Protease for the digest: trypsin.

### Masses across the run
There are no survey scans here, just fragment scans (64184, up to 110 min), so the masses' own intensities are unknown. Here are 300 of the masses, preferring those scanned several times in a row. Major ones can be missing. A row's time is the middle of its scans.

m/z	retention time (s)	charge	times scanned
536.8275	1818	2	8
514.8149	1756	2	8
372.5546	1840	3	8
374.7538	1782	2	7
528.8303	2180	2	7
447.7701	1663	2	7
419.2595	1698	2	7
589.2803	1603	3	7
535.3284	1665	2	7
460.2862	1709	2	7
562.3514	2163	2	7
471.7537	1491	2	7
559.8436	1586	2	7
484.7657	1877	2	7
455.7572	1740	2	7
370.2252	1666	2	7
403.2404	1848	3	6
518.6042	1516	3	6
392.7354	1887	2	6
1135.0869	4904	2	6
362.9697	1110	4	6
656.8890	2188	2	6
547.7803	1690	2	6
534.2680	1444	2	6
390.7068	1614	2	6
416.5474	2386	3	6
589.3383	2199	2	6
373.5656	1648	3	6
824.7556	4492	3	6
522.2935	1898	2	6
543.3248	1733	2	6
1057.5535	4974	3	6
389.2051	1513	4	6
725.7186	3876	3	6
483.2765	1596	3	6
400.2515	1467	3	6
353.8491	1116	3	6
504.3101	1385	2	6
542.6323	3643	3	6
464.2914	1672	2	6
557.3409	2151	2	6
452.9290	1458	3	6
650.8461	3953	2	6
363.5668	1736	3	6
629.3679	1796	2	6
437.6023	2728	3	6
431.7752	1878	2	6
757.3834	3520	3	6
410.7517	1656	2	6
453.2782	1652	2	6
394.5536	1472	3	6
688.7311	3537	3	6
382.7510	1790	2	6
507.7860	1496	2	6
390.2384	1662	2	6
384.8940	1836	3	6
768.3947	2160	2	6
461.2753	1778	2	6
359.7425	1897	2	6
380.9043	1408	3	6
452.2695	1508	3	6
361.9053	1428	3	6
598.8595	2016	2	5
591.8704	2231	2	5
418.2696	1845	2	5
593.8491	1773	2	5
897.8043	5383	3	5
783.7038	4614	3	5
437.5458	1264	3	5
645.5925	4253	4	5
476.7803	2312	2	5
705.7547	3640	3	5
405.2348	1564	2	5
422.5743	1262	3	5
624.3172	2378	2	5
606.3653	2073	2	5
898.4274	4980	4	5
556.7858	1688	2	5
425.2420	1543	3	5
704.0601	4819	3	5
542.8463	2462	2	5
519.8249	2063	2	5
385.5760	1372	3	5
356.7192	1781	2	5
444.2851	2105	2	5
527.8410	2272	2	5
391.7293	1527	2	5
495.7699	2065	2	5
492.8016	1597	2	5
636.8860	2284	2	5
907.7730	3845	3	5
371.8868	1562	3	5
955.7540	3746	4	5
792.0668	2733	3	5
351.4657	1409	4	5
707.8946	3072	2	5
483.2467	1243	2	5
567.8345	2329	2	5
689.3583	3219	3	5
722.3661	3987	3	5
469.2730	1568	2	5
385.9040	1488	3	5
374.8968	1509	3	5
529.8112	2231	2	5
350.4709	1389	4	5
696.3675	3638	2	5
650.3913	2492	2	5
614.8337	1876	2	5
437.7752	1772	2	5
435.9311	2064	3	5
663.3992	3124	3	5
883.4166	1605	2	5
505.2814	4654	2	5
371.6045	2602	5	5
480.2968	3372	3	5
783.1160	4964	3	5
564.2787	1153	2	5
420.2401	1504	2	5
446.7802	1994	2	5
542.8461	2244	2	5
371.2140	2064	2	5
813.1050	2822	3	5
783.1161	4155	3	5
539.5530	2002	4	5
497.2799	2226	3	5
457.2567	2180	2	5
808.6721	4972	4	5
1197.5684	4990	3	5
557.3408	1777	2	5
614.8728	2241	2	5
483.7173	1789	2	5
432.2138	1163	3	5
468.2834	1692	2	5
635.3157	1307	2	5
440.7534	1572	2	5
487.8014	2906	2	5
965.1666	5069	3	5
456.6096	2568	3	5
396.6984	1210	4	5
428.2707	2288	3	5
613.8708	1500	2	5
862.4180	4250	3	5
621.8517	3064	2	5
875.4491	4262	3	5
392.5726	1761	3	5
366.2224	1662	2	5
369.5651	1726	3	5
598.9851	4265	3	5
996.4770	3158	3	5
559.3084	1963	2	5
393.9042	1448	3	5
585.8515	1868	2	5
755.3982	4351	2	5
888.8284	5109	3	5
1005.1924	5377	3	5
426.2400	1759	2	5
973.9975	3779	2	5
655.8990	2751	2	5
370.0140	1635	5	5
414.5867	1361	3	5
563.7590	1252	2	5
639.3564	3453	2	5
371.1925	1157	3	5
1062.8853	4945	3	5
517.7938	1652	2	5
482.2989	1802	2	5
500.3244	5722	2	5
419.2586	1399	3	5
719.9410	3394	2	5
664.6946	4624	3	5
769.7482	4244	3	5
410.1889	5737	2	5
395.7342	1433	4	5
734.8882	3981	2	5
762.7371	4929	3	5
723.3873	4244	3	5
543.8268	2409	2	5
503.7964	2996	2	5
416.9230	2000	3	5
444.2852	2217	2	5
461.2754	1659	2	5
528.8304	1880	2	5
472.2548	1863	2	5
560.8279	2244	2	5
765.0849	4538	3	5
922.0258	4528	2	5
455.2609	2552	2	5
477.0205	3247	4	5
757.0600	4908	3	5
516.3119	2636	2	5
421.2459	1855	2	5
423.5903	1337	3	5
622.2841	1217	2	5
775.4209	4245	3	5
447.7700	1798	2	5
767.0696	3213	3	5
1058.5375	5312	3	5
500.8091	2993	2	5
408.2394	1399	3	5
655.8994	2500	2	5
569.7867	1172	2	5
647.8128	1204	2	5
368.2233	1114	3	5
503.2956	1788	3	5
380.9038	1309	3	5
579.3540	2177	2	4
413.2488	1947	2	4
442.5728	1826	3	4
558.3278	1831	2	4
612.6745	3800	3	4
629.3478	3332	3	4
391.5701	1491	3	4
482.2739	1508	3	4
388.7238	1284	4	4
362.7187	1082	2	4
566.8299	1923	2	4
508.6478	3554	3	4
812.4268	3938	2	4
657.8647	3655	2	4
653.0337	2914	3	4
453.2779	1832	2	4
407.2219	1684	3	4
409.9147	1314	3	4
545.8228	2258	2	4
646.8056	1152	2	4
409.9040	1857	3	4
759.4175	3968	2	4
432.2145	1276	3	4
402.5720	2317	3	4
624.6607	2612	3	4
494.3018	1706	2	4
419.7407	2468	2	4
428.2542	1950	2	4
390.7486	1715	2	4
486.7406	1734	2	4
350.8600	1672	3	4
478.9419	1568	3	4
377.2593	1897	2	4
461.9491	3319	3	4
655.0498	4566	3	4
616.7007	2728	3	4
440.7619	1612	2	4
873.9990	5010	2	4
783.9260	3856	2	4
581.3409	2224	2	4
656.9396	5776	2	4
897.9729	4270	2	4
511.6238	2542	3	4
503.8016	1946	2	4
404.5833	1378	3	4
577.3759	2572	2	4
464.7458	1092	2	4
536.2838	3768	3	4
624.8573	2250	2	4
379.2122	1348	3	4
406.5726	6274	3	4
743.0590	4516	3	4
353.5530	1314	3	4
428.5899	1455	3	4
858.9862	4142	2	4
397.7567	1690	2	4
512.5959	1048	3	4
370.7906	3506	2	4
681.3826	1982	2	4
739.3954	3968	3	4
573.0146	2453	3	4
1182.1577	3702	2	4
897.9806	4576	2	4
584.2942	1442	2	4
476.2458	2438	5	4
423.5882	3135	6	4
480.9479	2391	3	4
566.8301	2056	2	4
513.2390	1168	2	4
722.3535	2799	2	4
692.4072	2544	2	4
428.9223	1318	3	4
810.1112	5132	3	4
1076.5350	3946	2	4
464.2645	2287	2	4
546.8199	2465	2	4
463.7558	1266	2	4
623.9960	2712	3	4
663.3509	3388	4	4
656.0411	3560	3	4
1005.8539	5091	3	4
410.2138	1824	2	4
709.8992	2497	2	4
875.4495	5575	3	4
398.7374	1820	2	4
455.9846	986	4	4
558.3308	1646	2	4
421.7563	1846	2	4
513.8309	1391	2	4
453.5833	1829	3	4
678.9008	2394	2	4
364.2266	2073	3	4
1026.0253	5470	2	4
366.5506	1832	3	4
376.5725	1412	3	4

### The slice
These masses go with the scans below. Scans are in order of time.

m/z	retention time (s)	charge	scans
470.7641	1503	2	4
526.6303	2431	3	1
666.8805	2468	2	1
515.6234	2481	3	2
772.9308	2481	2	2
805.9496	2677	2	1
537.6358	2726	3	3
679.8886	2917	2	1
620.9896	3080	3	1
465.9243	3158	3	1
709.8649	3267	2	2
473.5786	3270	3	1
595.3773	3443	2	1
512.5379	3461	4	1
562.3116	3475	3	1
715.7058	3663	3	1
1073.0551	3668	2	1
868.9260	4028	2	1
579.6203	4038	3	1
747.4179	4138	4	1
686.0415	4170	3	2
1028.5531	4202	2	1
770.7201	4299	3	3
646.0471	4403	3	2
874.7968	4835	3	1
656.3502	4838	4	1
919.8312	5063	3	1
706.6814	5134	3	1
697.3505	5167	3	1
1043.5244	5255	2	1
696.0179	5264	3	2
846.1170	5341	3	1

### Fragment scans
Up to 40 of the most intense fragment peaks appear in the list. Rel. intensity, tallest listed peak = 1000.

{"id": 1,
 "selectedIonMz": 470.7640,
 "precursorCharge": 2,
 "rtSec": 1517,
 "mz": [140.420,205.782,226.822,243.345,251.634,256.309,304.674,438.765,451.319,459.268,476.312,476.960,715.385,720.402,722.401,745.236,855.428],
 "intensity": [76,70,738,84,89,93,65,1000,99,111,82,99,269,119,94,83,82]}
Possible identities: no peptide assigned

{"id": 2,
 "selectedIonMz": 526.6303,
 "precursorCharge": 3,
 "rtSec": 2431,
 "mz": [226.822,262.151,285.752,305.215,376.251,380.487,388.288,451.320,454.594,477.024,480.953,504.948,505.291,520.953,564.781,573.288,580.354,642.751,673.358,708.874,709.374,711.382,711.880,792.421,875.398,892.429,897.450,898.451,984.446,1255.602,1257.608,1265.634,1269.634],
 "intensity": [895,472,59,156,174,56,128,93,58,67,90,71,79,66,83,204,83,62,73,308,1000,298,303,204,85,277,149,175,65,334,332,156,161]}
Possible identities: no peptide assigned

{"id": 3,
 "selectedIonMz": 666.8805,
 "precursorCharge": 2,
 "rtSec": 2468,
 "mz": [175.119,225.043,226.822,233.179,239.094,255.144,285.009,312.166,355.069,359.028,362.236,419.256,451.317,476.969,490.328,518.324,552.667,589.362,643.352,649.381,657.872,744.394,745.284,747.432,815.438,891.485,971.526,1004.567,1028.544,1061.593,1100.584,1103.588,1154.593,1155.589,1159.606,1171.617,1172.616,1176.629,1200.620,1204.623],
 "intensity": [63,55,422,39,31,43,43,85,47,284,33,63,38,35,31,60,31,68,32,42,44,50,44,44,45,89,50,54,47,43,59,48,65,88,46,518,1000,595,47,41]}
Possible identities: no peptide assigned

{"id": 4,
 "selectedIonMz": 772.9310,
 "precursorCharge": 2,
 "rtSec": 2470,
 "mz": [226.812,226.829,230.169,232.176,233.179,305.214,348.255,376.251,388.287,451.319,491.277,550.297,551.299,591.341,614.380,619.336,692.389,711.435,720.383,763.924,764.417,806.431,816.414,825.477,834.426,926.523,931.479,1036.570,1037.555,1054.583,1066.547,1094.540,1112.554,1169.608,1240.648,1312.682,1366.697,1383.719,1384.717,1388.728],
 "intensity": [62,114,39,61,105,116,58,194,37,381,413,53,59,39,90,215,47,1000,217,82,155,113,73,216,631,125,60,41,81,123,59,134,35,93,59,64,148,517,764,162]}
Possible identities:
  (tmtpro)-ADQTNPYK(tmtpro): 0.99
Ions assigned: {"intact tag": 305.214, "a1": 348.255, "b1": 376.251, "y1": 451.319, "b2": 491.277, "a3": 591.341, "y2": 614.380, "b3": 619.336, "a4": 692.389, "y3": 711.435, "b4": 720.383, "parent-H2O 2+": 763.924, "parent-NH3 2+": 764.417, "a5": 806.431, "b5-H2O": 816.414, "y4": 825.477, "b5": 834.426, "y5": 926.523, "b6": 931.479, "y6-H2O": 1036.570, "y6-NH3": 1037.555, "y6": 1054.583, "a7": 1066.547, "b7": 1094.540, "y7": 1169.608}

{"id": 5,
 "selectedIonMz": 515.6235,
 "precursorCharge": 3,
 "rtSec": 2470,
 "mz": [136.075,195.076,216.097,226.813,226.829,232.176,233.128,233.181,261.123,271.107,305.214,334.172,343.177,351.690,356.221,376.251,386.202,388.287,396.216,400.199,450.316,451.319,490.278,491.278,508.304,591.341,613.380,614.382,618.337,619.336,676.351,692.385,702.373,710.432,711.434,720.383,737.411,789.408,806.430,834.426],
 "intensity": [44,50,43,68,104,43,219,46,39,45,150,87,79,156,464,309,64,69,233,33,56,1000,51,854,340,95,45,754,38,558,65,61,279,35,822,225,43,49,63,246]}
Same neutral mass as scan 4, in a different charge state and at about the same time. Recurring here: that scan's b1, b2, b3, b4, b5, y1, y2 and y3.
Possible identities:
  (tmtpro)-ADQTNPYK(tmtpro): 0.99
Ions assigned: {"immonium Y": 136.075, "internal TN": 216.097, "internal PY-CO": 233.128, "internal PY": 261.123, "intact tag": 305.214, "y3 2+": 356.221, "b1": 376.251, "y1": 451.319, "b2": 491.278, "a3": 591.341, "y2": 614.382, "b3": 619.336, "a4": 692.385, "b4-H2O": 702.373, "y3": 711.434, "b4": 720.383, "a5": 806.430, "b5": 834.426}

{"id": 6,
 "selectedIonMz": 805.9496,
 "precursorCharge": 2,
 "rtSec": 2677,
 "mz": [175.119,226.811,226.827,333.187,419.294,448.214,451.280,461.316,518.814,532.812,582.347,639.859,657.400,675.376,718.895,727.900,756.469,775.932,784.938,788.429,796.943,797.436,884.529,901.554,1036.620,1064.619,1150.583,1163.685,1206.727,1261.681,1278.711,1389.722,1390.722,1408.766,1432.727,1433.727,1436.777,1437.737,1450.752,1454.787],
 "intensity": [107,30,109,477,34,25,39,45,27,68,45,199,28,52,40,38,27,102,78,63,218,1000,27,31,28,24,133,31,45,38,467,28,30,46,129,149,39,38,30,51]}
Possible identities:
  (tmtpro)-RGGVVQYVDASR: 0.99
Ions assigned: {"y1": 175.119, "y3": 333.187, "y4": 448.214, "b6 2+": 451.280, "b1": 461.316, "b7 2+": 532.812, "b8 2+": 582.347, "b9 2+": 639.859, "b4-NH3": 657.400, "b10 2+": 675.376, "b11 2+": 718.895, "b5-NH3": 756.469, "parent-H2O 2+": 796.943, "parent-NH3 2+": 797.436, "b6-NH3": 884.529, "b6": 901.554, "a7": 1036.620, "b7": 1064.619, "y11": 1150.583, "b8": 1163.685, "b9-NH3": 1261.681, "b9": 1278.711, "b11": 1436.777}

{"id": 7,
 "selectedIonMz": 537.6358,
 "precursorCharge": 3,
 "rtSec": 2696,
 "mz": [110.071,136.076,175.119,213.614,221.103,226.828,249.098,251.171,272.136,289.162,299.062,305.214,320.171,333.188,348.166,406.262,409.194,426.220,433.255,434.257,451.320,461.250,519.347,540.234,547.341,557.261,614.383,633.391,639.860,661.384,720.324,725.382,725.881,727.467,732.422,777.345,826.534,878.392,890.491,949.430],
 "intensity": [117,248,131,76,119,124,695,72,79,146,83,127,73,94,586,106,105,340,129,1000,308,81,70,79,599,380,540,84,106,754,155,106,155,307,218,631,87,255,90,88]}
Same neutral mass as scan 6, in a different charge state and at about the same time. Recurring here: that scan's b9 2+, y1 and y3.
Possible identities:
  (tmtpro)-RGGVVQYVDASR: 0.60
Ions assigned: {"immonium Y": 136.076, "y1": 175.119, "intact tag": 305.214, "y3": 333.188, "b9 2+": 639.860}

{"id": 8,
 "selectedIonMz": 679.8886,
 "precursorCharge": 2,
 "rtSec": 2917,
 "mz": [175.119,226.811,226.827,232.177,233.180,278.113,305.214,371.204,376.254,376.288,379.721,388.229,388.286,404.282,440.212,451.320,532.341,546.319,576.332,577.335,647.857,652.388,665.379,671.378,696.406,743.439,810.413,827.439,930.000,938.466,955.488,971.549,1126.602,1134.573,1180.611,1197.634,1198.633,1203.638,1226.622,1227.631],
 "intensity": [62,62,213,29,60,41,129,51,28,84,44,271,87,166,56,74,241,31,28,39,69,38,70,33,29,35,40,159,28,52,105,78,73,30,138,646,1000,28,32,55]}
Possible identities:
  (tmtpro)-VQPNLDNVR: 0.99
Ions assigned: {"y1": 175.119, "intact tag": 305.214, "y3-NH3": 371.204, "a1": 376.288, "y3": 388.229, "b1": 404.282, "internal PNLD": 440.212, "b2": 532.341, "parent-NH3 2+": 671.378, "b4": 743.439, "y7-NH3": 810.413, "y7": 827.439, "y8-NH3": 938.466, "y8": 955.488, "b6": 971.549}

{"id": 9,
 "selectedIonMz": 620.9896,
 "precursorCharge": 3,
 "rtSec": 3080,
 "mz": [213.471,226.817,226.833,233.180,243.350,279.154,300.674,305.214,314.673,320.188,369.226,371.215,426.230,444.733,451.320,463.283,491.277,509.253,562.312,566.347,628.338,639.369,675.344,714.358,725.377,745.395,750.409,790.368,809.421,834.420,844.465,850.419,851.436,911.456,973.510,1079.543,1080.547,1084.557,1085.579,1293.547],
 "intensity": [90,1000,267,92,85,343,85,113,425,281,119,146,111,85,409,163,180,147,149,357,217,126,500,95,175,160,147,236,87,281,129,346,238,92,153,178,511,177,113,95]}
Possible identities:
  (tmtpro)-HDALM(ox)EVQQNISR: 0.99
Ions assigned: {"b2 2+": 279.154, "intact tag": 305.214, "b3 2+": 314.673, "b4 2+": 371.215, "b5 2+": 444.733, "b6 2+": 509.253, "b3": 628.338, "y6": 745.395, "y7": 844.465, "y8": 973.510}

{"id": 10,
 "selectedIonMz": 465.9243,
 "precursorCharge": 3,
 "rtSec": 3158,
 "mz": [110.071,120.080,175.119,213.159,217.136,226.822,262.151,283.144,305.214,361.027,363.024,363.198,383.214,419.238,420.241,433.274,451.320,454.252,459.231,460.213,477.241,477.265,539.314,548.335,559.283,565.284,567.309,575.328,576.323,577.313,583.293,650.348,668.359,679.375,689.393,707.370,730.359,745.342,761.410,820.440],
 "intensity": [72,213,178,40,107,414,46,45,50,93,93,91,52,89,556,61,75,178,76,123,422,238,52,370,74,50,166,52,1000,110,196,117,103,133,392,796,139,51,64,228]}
Possible identities:
  (tmtpro)-N(deam)GVMIVNTSR: 0.99
Ions assigned: {"y1": 175.119, "internal IV": 213.159, "y2": 262.151, "intact tag": 305.214, "y3": 363.198, "b1": 420.241, "y4-H2O": 459.231, "y4-NH3": 460.213, "y4": 477.241, "b2": 477.265, "a3": 548.335, "y5-NH3": 559.283, "a4": 679.375, "y6": 689.393, "b4": 707.370}

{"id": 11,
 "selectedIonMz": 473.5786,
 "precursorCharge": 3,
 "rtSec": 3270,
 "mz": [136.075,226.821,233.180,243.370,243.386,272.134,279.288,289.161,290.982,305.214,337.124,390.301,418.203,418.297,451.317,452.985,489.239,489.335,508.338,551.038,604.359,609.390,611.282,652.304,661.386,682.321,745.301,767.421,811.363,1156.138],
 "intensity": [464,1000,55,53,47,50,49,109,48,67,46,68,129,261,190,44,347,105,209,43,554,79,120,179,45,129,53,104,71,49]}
Possible identities:
  (tmtpro)-LADYYAENR: 0.99
Ions assigned: {"immonium Y": 136.075, "y2-NH3": 272.134, "y2": 289.161, "intact tag": 305.214, "a1": 390.301, "y3": 418.203, "b1": 418.297, "y4": 489.239, "b2": 489.335, "b3": 604.359, "y5": 652.304, "b4": 767.421}

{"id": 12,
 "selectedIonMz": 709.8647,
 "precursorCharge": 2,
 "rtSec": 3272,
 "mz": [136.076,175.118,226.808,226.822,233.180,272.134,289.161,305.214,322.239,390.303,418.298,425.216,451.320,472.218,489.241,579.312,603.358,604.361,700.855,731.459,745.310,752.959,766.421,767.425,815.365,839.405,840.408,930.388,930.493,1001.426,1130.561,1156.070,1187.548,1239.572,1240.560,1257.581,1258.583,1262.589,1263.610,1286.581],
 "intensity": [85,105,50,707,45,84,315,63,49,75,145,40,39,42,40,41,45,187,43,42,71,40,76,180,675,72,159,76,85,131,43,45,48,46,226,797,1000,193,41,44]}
The same neutral mass as scan 11, at another charge and at about the same time. Shared peaks include scan 11's b1, b3, b4, y2 and y4.
Possible identities:
  (tmtpro)-LADYYAENR: 0.99
Ions assigned: {"immonium Y": 136.076, "y1": 175.118, "y2-NH3": 272.134, "y2": 289.161, "intact tag": 305.214, "a1": 390.303, "b1": 418.298, "y4-NH3": 472.218, "y4": 489.241, "b3": 604.361, "parent-H2O 2+": 700.855, "b4": 767.425, "y6": 815.365, "y7": 930.388, "b5": 930.493, "y8": 1001.426, "b7": 1130.561}

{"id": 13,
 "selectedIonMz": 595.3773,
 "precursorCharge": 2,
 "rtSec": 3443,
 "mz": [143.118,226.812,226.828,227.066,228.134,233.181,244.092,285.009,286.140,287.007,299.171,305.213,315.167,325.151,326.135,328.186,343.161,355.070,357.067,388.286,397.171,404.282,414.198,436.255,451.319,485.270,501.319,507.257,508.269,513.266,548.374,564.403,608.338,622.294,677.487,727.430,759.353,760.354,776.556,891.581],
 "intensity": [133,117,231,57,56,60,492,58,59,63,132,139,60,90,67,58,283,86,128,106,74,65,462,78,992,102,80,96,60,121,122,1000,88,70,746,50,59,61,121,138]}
Possible identities:
  AVQDVILK(tmtpro): 0.99
Ions assigned: {"a2": 143.118, "internal VQ": 228.134, "internal QD": 244.092, "b3": 299.171, "intact tag": 305.213, "internal DVI": 328.186, "internal VQD": 343.161, "b4-NH3": 397.171, "b4": 414.198, "y1": 451.319, "a5": 485.270, "y6-H2O 2+": 501.319, "b5": 513.266, "y2": 564.403, "b6-H2O": 608.338, "y3": 677.487, "y4": 776.556, "y5": 891.581}

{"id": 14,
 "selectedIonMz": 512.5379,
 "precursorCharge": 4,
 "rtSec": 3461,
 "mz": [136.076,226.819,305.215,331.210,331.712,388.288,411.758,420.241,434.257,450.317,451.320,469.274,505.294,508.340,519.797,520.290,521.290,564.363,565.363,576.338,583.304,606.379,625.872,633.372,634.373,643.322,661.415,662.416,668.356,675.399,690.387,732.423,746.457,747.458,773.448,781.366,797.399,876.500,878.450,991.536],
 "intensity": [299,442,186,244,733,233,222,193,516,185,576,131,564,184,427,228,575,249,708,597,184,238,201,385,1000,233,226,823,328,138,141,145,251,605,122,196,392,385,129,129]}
Possible identities:
  (tmtpro)-EAYEVLTDSQK(tmtpro)R: 0.99
Ions assigned: {"immonium Y": 136.076, "intact tag": 305.215, "y4 2+": 411.758, "b1": 434.257, "y5 2+": 469.274, "b2": 505.294, "y6 2+": 519.797, "y7 2+": 576.338, "y8 2+": 625.872, "b3": 668.356, "y9 2+": 690.387, "b4": 797.399, "b5-H2O": 878.450, "b6-H2O": 991.536}

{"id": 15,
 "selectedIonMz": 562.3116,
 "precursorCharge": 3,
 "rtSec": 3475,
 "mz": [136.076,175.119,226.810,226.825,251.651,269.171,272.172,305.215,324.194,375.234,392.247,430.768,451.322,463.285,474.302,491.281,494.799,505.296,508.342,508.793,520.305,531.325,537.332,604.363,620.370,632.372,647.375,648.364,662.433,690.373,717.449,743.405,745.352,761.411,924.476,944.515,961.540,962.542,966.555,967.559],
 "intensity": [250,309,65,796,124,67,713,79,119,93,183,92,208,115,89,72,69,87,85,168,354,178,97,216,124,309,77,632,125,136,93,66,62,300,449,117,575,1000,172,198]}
Possible identities:
  (tmtpro)-SQQLYETGVSLR: 0.99
Ions assigned: {"immonium Y": 136.076, "y1": 175.119, "intact tag": 305.215, "y3": 375.234, "b1": 392.247, "y4": 474.302, "b2": 520.305, "y5": 531.325, "a3": 620.370, "y6": 632.372, "b3": 648.364, "y7-H2O": 743.405, "y7": 761.411, "y8": 924.476}

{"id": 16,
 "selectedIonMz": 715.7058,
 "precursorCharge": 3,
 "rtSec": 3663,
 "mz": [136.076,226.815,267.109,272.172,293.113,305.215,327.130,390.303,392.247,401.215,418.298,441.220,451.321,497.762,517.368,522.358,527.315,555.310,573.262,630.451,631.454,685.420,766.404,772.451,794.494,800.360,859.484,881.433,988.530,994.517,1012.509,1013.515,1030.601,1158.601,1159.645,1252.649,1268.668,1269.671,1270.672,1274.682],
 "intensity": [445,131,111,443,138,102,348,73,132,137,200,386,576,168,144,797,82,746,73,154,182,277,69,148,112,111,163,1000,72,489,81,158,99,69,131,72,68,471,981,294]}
Possible identities:
  (tmtpro)-SYPNDLYESSYAK(tmtpro): 0.99
Ions assigned: {"immonium Y": 136.076, "internal YE": 293.113, "intact tag": 305.215, "internal PND": 327.130, "b1": 392.247, "y1": 451.321, "y2": 522.358, "a2": 527.315, "b2": 555.310, "y3": 685.420, "b4": 766.404, "y4": 772.451, "y5": 859.484, "b5": 881.433, "y6": 988.530, "b6": 994.517}

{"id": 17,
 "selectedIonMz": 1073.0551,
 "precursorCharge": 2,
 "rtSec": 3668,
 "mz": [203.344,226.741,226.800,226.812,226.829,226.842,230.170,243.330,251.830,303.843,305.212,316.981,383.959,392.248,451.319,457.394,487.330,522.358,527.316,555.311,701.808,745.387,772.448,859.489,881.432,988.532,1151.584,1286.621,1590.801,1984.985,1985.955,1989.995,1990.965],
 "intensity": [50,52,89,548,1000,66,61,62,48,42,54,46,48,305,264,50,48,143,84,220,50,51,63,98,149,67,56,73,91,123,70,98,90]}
The same neutral mass as scan 16, in a different charge state and at about the same time. Recurring here: scan 16's b1, b2, b5, y1, y2, y4, y5 and y6.
Possible identities:
  (tmtpro)-SYPNDLYESSYAK(tmtpro): 0.99
Ions assigned: {"intact tag": 305.212, "b1": 392.248, "y1": 451.319, "y2": 522.358, "a2": 527.316, "b2": 555.311, "y4": 772.448, "y5": 859.489, "b5": 881.432, "y6": 988.532, "y7": 1151.584, "b8": 1286.621, "y11": 1590.801}

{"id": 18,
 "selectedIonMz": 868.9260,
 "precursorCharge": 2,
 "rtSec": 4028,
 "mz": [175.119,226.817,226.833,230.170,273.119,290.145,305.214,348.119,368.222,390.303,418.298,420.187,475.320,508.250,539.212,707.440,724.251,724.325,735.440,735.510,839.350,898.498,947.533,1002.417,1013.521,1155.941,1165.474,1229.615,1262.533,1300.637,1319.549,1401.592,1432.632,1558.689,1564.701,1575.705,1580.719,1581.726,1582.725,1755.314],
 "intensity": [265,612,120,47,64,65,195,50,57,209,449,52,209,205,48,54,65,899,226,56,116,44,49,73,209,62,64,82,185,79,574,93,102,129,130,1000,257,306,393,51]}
Possible identities:
  (tmtpro)-LGPYYDSEAFDR: 0.99
Ions assigned: {"y1": 175.119, "y2-NH3": 273.119, "y2": 290.145, "intact tag": 305.214, "a1": 390.303, "b1": 418.298, "b2": 475.320, "y4": 508.250, "internal PYYD": 539.212, "a4": 707.440, "y6": 724.325, "b4": 735.440, "y7": 839.350, "b5": 898.498, "y8": 1002.417, "b6": 1013.521, "y9": 1165.474, "y10": 1262.533, "b9": 1300.637, "y11": 1319.549}

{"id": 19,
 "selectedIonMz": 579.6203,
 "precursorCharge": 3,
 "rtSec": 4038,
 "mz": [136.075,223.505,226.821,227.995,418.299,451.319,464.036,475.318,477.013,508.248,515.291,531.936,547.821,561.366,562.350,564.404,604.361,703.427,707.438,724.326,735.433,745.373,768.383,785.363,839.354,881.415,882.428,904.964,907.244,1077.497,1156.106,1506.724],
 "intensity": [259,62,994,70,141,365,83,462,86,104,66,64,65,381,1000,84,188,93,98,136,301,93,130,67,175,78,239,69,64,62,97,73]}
The same neutral mass as scan 18, in a different charge state and at about the same time. Recurring here: that scan's b1, b2, b4, y4, y6 and y7.
Possible identities:
  (tmtpro)-LGPYYDSEAFDR: 0.99
Ions assigned: {"immonium Y": 136.075, "b1": 418.299, "b2": 475.318, "y4": 508.248, "a4": 707.438, "y6": 724.326, "b4": 735.433, "y7": 839.354}

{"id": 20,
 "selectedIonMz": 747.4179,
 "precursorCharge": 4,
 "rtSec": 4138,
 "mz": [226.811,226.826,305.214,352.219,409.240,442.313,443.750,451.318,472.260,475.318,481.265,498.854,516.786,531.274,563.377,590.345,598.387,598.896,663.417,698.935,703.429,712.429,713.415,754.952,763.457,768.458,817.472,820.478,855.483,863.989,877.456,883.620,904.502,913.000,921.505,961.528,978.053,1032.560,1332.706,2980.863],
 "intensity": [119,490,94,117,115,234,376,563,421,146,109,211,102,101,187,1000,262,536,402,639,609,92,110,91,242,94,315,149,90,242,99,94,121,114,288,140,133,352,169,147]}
Possible identities:
  (tmtpro)-GLDINSGALDSNEAEAEIK(tmtpro)K(tmtpro): 0.99
Ions assigned: {"intact tag": 305.214, "y2 2+": 442.313, "y1": 451.318, "b2": 475.318, "y3 2+": 498.854, "y4 2+": 563.377, "b3": 590.345, "y5 2+": 598.896, "y6 2+": 663.417, "y7 2+": 698.935, "b4": 703.429, "y8 2+": 763.457, "b5": 817.472, "y9 2+": 820.478, "y10-NH3 2+": 855.483, "y10 2+": 863.989, "y2": 883.620, "b6": 904.502, "y11-NH3 2+": 913.000, "y11 2+": 921.505, "b7": 961.528, "y12 2+": 978.053, "b8": 1032.560}

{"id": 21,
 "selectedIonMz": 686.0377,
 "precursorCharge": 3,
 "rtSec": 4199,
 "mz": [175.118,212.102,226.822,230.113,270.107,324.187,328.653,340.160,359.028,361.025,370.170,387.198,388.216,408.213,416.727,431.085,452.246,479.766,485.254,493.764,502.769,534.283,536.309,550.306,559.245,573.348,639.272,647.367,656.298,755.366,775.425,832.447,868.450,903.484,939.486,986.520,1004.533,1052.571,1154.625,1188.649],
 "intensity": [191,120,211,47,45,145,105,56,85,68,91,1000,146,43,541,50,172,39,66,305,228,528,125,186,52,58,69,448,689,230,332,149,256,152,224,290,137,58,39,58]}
Possible identities:
  (tmtpro)-NDLQGATLAIVPGDPDR: 0.99
Ions assigned: {"y1": 175.118, "internal GAT-H2O": 212.102, "internal GAT": 230.113, "internal PGD": 270.107, "y6 2+": 328.653, "y3-NH3": 370.170, "y3": 387.198, "b2": 534.283, "y5": 559.245, "y6-NH3": 639.272, "b3": 647.367, "y6": 656.298, "y7": 755.366, "b4": 775.425, "b5": 832.447, "y8": 868.450, "b6": 903.484, "y9": 939.486, "b7-H2O": 986.520, "b7": 1004.533, "y10": 1052.571, "b9": 1188.649}

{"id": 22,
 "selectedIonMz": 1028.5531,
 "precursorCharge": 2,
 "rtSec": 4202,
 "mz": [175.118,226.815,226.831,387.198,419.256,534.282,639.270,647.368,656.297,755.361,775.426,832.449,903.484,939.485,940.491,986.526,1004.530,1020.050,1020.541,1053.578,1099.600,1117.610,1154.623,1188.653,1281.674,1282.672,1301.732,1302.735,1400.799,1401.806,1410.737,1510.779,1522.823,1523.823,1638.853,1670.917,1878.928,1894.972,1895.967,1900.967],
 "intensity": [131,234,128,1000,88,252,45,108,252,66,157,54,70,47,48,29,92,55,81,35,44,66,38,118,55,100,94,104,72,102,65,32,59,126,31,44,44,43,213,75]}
The same neutral mass as scan 21, at another charge and at about the same time. The peaks in common include that scan's b6, b7, b9, y1, y3, y6, y7 and y9.
Possible identities:
  (tmtpro)-NDLQGATLAIVPGDPDR: 0.99
Ions assigned: {"y1": 175.118, "y3": 387.198, "b1": 419.256, "b2": 534.282, "y6-NH3": 639.270, "b3": 647.368, "y6": 656.297, "y7": 755.361, "b4": 775.426, "b5": 832.449, "b6": 903.484, "y9": 939.485, "y9 iso1": 940.491, "b7-H2O": 986.526, "b7": 1004.530, "b8-H2O": 1099.600, "b8": 1117.610, "b9": 1188.653, "y13": 1281.674, "b10": 1301.732, "b10 iso1": 1302.735, "b11": 1400.799, "b11 iso1": 1401.806, "y15": 1522.823}

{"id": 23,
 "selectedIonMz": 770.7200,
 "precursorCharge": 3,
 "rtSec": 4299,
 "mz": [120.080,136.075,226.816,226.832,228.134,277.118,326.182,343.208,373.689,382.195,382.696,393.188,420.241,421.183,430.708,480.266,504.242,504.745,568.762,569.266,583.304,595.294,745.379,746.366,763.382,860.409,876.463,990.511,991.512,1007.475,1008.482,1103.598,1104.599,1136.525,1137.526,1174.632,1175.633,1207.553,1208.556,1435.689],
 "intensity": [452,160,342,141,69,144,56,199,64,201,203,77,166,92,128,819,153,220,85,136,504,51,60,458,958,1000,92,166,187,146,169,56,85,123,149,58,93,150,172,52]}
Possible identities:
  (tmtpro)-DYYNFEALNIPADHPAR: 0.99
Ions assigned: {"immonium F": 120.080, "immonium Y": 136.075, "internal LN": 228.134, "internal FE": 277.118, "y3-NH3": 326.182, "y3": 343.208, "y7 2+": 382.195, "b1": 420.241, "internal PADH": 421.183, "y4": 480.266, "b2": 583.304, "y5": 595.294, "y7-H2O": 745.379, "b3": 746.366, "y7": 763.382, "b4": 860.409, "y8": 876.463, "y9": 990.511, "y9 iso1": 991.512, "b5": 1007.475, "b5 iso1": 1008.482, "y10": 1103.598, "b6": 1136.525, "b6 iso1": 1137.526, "y11": 1174.632, "b7": 1207.553, "b7 iso1": 1208.556}

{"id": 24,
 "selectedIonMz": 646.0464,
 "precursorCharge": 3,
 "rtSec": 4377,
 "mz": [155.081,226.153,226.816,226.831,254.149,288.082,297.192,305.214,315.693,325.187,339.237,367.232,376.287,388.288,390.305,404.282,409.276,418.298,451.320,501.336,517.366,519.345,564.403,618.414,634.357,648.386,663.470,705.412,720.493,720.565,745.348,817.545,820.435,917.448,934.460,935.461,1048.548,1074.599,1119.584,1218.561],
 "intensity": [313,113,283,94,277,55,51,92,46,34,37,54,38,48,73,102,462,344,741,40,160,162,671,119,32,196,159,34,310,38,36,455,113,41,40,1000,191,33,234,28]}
Possible identities:
  (tmtpro)-ITQ(deam)GDDLAPGVLK(tmtpro): 0.99
Ions assigned: {"internal PG": 155.081, "internal PGV": 254.149, "internal GDD": 288.082, "intact tag": 305.214, "internal APGV": 325.187, "internal PGVL": 367.232, "a1": 390.305, "y5 2+": 409.276, "b1": 418.298, "y1": 451.320, "y7 2+": 501.336, "b2": 519.345, "y2": 564.403, "b3": 648.386, "y3": 663.470, "b4": 705.412, "y4": 720.493, "y5": 817.545, "b5": 820.435, "b6-H2O": 917.448, "b6": 935.461, "b7": 1048.548, "b8": 1119.584}

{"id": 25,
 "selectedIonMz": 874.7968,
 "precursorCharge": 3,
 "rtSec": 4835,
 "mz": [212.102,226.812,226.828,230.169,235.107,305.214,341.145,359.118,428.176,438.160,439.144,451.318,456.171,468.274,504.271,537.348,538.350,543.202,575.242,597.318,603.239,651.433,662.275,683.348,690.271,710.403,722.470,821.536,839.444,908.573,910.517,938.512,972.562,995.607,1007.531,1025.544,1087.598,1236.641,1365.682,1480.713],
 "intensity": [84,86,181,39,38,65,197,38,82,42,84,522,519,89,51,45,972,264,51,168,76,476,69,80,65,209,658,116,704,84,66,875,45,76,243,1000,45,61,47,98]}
Possible identities:
  (tmtpro)-YELEVSPNEDFSSVALSK(tmtpro): 0.99
Ions assigned: {"internal PN": 212.102, "internal FS": 235.107, "intact tag": 305.214, "internal PNE": 341.145, "internal NED": 359.118, "internal SPNE": 428.176, "y1": 451.318, "internal PNED": 456.171, "b1": 468.274, "y2": 538.350, "b2": 597.318, "internal PNEDF": 603.239, "y3": 651.433, "internal PNEDFS": 690.271, "b3": 710.403, "y4": 722.470, "y5": 821.536, "b4": 839.444, "y6": 908.573, "a5": 910.517, "b5": 938.512, "y7": 995.607, "b6-H2O": 1007.531, "b6": 1025.544, "b8": 1236.641, "b9": 1365.682, "b10": 1480.713}

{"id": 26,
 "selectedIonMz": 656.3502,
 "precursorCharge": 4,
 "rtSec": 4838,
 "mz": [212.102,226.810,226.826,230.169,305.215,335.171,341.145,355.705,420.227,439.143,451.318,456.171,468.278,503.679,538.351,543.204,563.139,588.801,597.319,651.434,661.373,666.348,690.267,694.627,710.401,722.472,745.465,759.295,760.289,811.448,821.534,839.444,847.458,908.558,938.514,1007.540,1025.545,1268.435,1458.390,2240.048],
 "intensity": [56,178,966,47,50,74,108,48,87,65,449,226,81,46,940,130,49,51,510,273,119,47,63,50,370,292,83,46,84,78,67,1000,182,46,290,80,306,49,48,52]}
Same neutral mass as scan 25, at another charge and at about the same time. Recurring here: scan 25's b4, b5, b6, y1, y2, y3, y4 and y5.
Possible identities:
  (tmtpro)-YELEVSPNEDFSSVALSK(tmtpro): 0.99
Ions assigned: {"internal PN": 212.102, "intact tag": 305.215, "internal PNE": 341.145, "y1": 451.318, "internal PNED": 456.171, "b1": 468.278, "y2": 538.351, "b2": 597.319, "y3": 651.434, "internal PNEDFS": 690.267, "b3": 710.401, "y4": 722.472, "a4": 811.448, "y5": 821.534, "b4": 839.444, "b5": 938.514, "b6-H2O": 1007.540, "b6": 1025.545}

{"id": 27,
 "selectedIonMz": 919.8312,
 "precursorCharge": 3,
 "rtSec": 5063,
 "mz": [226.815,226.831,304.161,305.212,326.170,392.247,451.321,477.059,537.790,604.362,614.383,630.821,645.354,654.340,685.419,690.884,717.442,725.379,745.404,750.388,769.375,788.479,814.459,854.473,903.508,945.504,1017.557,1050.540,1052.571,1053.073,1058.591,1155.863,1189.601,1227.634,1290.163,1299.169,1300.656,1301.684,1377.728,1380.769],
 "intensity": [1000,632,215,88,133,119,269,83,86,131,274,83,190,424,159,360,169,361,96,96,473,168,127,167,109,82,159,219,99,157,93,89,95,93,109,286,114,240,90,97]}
Possible identities:
  (tmtpro)-SFDAPLDVLDSK(tmtpro)TDVIEER: 0.90
Ions assigned: {"y2": 304.161, "intact tag": 305.212, "internal PLD": 326.170, "b1": 392.247, "y5": 645.354, "b3": 654.340, "y9 2+": 690.884, "b4": 725.379, "y12 2+": 854.473, "b7": 1050.540, "y16 2+": 1052.571, "y16 2+ iso1": 1053.073, "b10": 1377.728, "y9": 1380.769}

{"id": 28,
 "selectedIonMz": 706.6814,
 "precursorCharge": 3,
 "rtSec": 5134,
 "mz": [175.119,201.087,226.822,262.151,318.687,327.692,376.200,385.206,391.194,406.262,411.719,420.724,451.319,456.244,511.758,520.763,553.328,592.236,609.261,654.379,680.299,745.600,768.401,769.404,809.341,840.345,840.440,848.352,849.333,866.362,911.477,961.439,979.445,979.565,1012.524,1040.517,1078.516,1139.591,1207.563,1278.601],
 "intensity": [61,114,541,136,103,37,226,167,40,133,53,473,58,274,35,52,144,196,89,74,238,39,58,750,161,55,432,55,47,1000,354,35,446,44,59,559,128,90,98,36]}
Possible identities:
  (tmtpro)-TFTDAAEVIGEAW(diox)ESR: 0.90
Ions assigned: {"y1": 175.119, "internal AE": 201.087, "y2": 262.151, "y3": 391.194, "b1": 406.262, "b2": 553.328, "y4-NH3": 592.236, "y4": 609.261, "b3": 654.379, "y5": 680.299, "b4": 769.404, "y6": 809.341, "b5": 840.440, "y7-H2O": 848.352, "y7-NH3": 849.333, "y7": 866.362, "b6": 911.477, "y8-H2O": 961.439, "y8": 979.445, "a7": 1012.524, "b7": 1040.517, "y9": 1078.516, "b8": 1139.591, "y10": 1207.563, "y11": 1278.601}

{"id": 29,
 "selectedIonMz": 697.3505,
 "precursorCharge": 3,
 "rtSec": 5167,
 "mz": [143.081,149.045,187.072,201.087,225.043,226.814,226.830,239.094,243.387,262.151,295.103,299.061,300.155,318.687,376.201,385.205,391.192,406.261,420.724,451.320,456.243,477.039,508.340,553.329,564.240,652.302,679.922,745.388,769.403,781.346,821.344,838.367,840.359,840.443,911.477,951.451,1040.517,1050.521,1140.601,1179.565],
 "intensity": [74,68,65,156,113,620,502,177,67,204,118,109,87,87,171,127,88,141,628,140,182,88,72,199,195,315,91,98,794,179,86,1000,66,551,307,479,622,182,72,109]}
Against scan 28, the neutral mass is about 27.99 Da lighter. The peaks in common include that scan's b1, b2, b4, b5, b6, b7, y2 and y3. Moved by the same mass: that scan's y5 to 652.302, y6 to 781.346, y7 to 838.367, y8 to 951.451, y9 to 1050.521.
Possible identities:
  (tmtpro)-TFTDAAEVIGEAW(kyn)ESR: 0.90
Ions assigned: {"internal AA": 143.081, "internal DA": 187.072, "internal AE": 201.087, "y2": 262.151, "internal AEV": 300.155, "y3": 391.192, "b1": 406.261, "b2": 553.329, "y4-NH3": 564.240, "y5": 652.302, "b4": 769.403, "y6": 781.346, "y7-NH3": 821.344, "y7": 838.367, "b5": 840.443, "b6": 911.477, "y8": 951.451, "b7": 1040.517, "y9": 1050.521, "y10": 1179.565}

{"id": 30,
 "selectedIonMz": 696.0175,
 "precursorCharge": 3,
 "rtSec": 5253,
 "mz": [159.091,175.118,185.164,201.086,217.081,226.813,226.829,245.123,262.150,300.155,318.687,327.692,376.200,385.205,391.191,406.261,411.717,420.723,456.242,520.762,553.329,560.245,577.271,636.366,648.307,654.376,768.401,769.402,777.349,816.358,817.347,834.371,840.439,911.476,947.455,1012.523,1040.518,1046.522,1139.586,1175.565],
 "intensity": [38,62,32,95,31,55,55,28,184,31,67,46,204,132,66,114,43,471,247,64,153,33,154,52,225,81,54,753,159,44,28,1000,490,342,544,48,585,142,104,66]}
Against scan 29, the neutral mass is about 4.00 Da lighter. Shared peaks include scan 29's b1, b2, b4, b5, b6, b7, y2 and y3. Shifted by that mass: scan 29's y5 to 648.307, y6 to 777.349, y7 to 834.371, y8 to 947.455, y9 to 1046.522.
Possible identities:
  (tmtpro)-TFTDAAEVIGEAWESR: 0.99
Ions assigned: {"immonium W": 159.091, "y1": 175.118, "internal AE": 201.086, "internal TD": 217.081, "y2-NH3": 245.123, "y2": 262.150, "internal AEV": 300.155, "y3": 391.191, "b1": 406.261, "b2": 553.329, "y4-NH3": 560.245, "y4": 577.271, "b3-H2O": 636.366, "y5": 648.307, "b3": 654.376, "b4": 769.402, "y6": 777.349, "y7-H2O": 816.358, "y7-NH3": 817.347, "y7": 834.371, "b5": 840.439, "b6": 911.476, "y8": 947.455, "a7": 1012.523, "b7": 1040.518, "y9": 1046.522, "b8": 1139.586, "y10": 1175.565}

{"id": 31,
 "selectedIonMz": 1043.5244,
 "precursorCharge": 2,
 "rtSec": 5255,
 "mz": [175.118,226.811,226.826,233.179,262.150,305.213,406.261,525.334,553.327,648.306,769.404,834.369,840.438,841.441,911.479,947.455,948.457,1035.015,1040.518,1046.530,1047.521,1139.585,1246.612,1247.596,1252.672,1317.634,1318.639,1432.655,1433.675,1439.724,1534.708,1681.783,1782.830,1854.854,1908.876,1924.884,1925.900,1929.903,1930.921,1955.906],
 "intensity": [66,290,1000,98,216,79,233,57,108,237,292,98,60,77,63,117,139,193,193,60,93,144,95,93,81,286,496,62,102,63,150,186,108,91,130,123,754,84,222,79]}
Same neutral mass as scan 30, in a different charge state and at about the same time. Shared peaks include scan 30's b7, b8, y1, y2, y5, y7, y8 and y9.
Possible identities:
  (tmtpro)-TFTDAAEVIGEAWESR: 0.99
Ions assigned: {"y1": 175.118, "y2": 262.150, "intact tag": 305.213, "b1": 406.261, "a2": 525.334, "b2": 553.327, "y5": 648.306, "b4": 769.404, "y7": 834.369, "b5": 840.438, "b6": 911.479, "y8": 947.455, "y8 iso1": 948.457, "parent-NH3 2+": 1035.015, "b7": 1040.518, "y9": 1046.530, "b8": 1139.585, "y11": 1246.612, "b9": 1252.672, "y12": 1317.634, "y13": 1432.655}

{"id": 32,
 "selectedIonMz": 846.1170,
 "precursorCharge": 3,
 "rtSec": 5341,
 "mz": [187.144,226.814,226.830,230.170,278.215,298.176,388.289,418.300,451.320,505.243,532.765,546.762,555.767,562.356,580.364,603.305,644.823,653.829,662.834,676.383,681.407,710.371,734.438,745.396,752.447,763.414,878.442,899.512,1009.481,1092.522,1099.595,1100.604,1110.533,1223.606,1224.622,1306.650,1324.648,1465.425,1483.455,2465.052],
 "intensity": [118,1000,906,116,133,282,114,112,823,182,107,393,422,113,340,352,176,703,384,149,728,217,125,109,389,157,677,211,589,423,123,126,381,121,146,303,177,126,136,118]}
Possible identities:
  (tmtpro)-LEESDMTLTLAEFATEK(tmtpro): 0.99
Ions assigned: {"b1": 418.300, "y1": 451.320, "y2-H2O": 562.356, "y2": 580.364, "b3": 676.383, "y3": 681.407, "y4-H2O": 734.438, "b4-H2O": 745.396, "y4": 752.447, "b4": 763.414, "b5": 878.442, "y5": 899.512, "b6": 1009.481, "b7-H2O": 1092.522, "y7": 1099.595, "y7 iso1": 1100.604, "b7": 1110.533, "b8": 1223.606, "b9-H2O": 1306.650, "b9": 1324.648}

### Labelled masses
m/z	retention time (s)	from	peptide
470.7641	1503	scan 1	no label
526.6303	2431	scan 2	no label
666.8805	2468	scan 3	no label
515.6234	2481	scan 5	(tmtpro)-ADQTNPYK(tmtpro)
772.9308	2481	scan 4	(tmtpro)-ADQTNPYK(tmtpro)
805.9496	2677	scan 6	(tmtpro)-RGGVVQYVDASR
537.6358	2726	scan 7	(tmtpro)-RGGVVQYVDASR (uncertain)
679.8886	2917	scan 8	(tmtpro)-VQPNLDNVR
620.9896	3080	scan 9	(tmtpro)-HDALM(ox)EVQQNISR
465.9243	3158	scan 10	(tmtpro)-N(deam)GVMIVNTSR
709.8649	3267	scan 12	(tmtpro)-LADYYAENR
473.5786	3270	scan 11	(tmtpro)-LADYYAENR
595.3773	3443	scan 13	AVQDVILK(tmtpro)
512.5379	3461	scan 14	(tmtpro)-EAYEVLTDSQK(tmtpro)R
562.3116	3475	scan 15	(tmtpro)-SQQLYETGVSLR
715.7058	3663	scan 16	(tmtpro)-SYPNDLYESSYAK(tmtpro)
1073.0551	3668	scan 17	(tmtpro)-SYPNDLYESSYAK(tmtpro)
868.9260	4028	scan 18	(tmtpro)-LGPYYDSEAFDR
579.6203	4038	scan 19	(tmtpro)-LGPYYDSEAFDR
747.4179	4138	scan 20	(tmtpro)-GLDINSGALDSNEAEAEIK(tmtpro)K(tmtpro)
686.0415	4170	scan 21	(tmtpro)-NDLQGATLAIVPGDPDR
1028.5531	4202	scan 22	(tmtpro)-NDLQGATLAIVPGDPDR
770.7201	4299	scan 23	(tmtpro)-DYYNFEALNIPADHPAR
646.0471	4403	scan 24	(tmtpro)-ITQ(deam)GDDLAPGVLK(tmtpro)
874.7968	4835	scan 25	(tmtpro)-YELEVSPNEDFSSVALSK(tmtpro)
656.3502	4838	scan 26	(tmtpro)-YELEVSPNEDFSSVALSK(tmtpro)
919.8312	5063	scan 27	(tmtpro)-SFDAPLDVLDSK(tmtpro)TDVIEER
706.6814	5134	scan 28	(tmtpro)-TFTDAAEVIGEAW(diox)ESR
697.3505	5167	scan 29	(tmtpro)-TFTDAAEVIGEAW(kyn)ESR
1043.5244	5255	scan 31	(tmtpro)-TFTDAAEVIGEAWESR
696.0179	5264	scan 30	(tmtpro)-TFTDAAEVIGEAWESR
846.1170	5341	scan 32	(tmtpro)-LEESDMTLTLAEFATEK(tmtpro)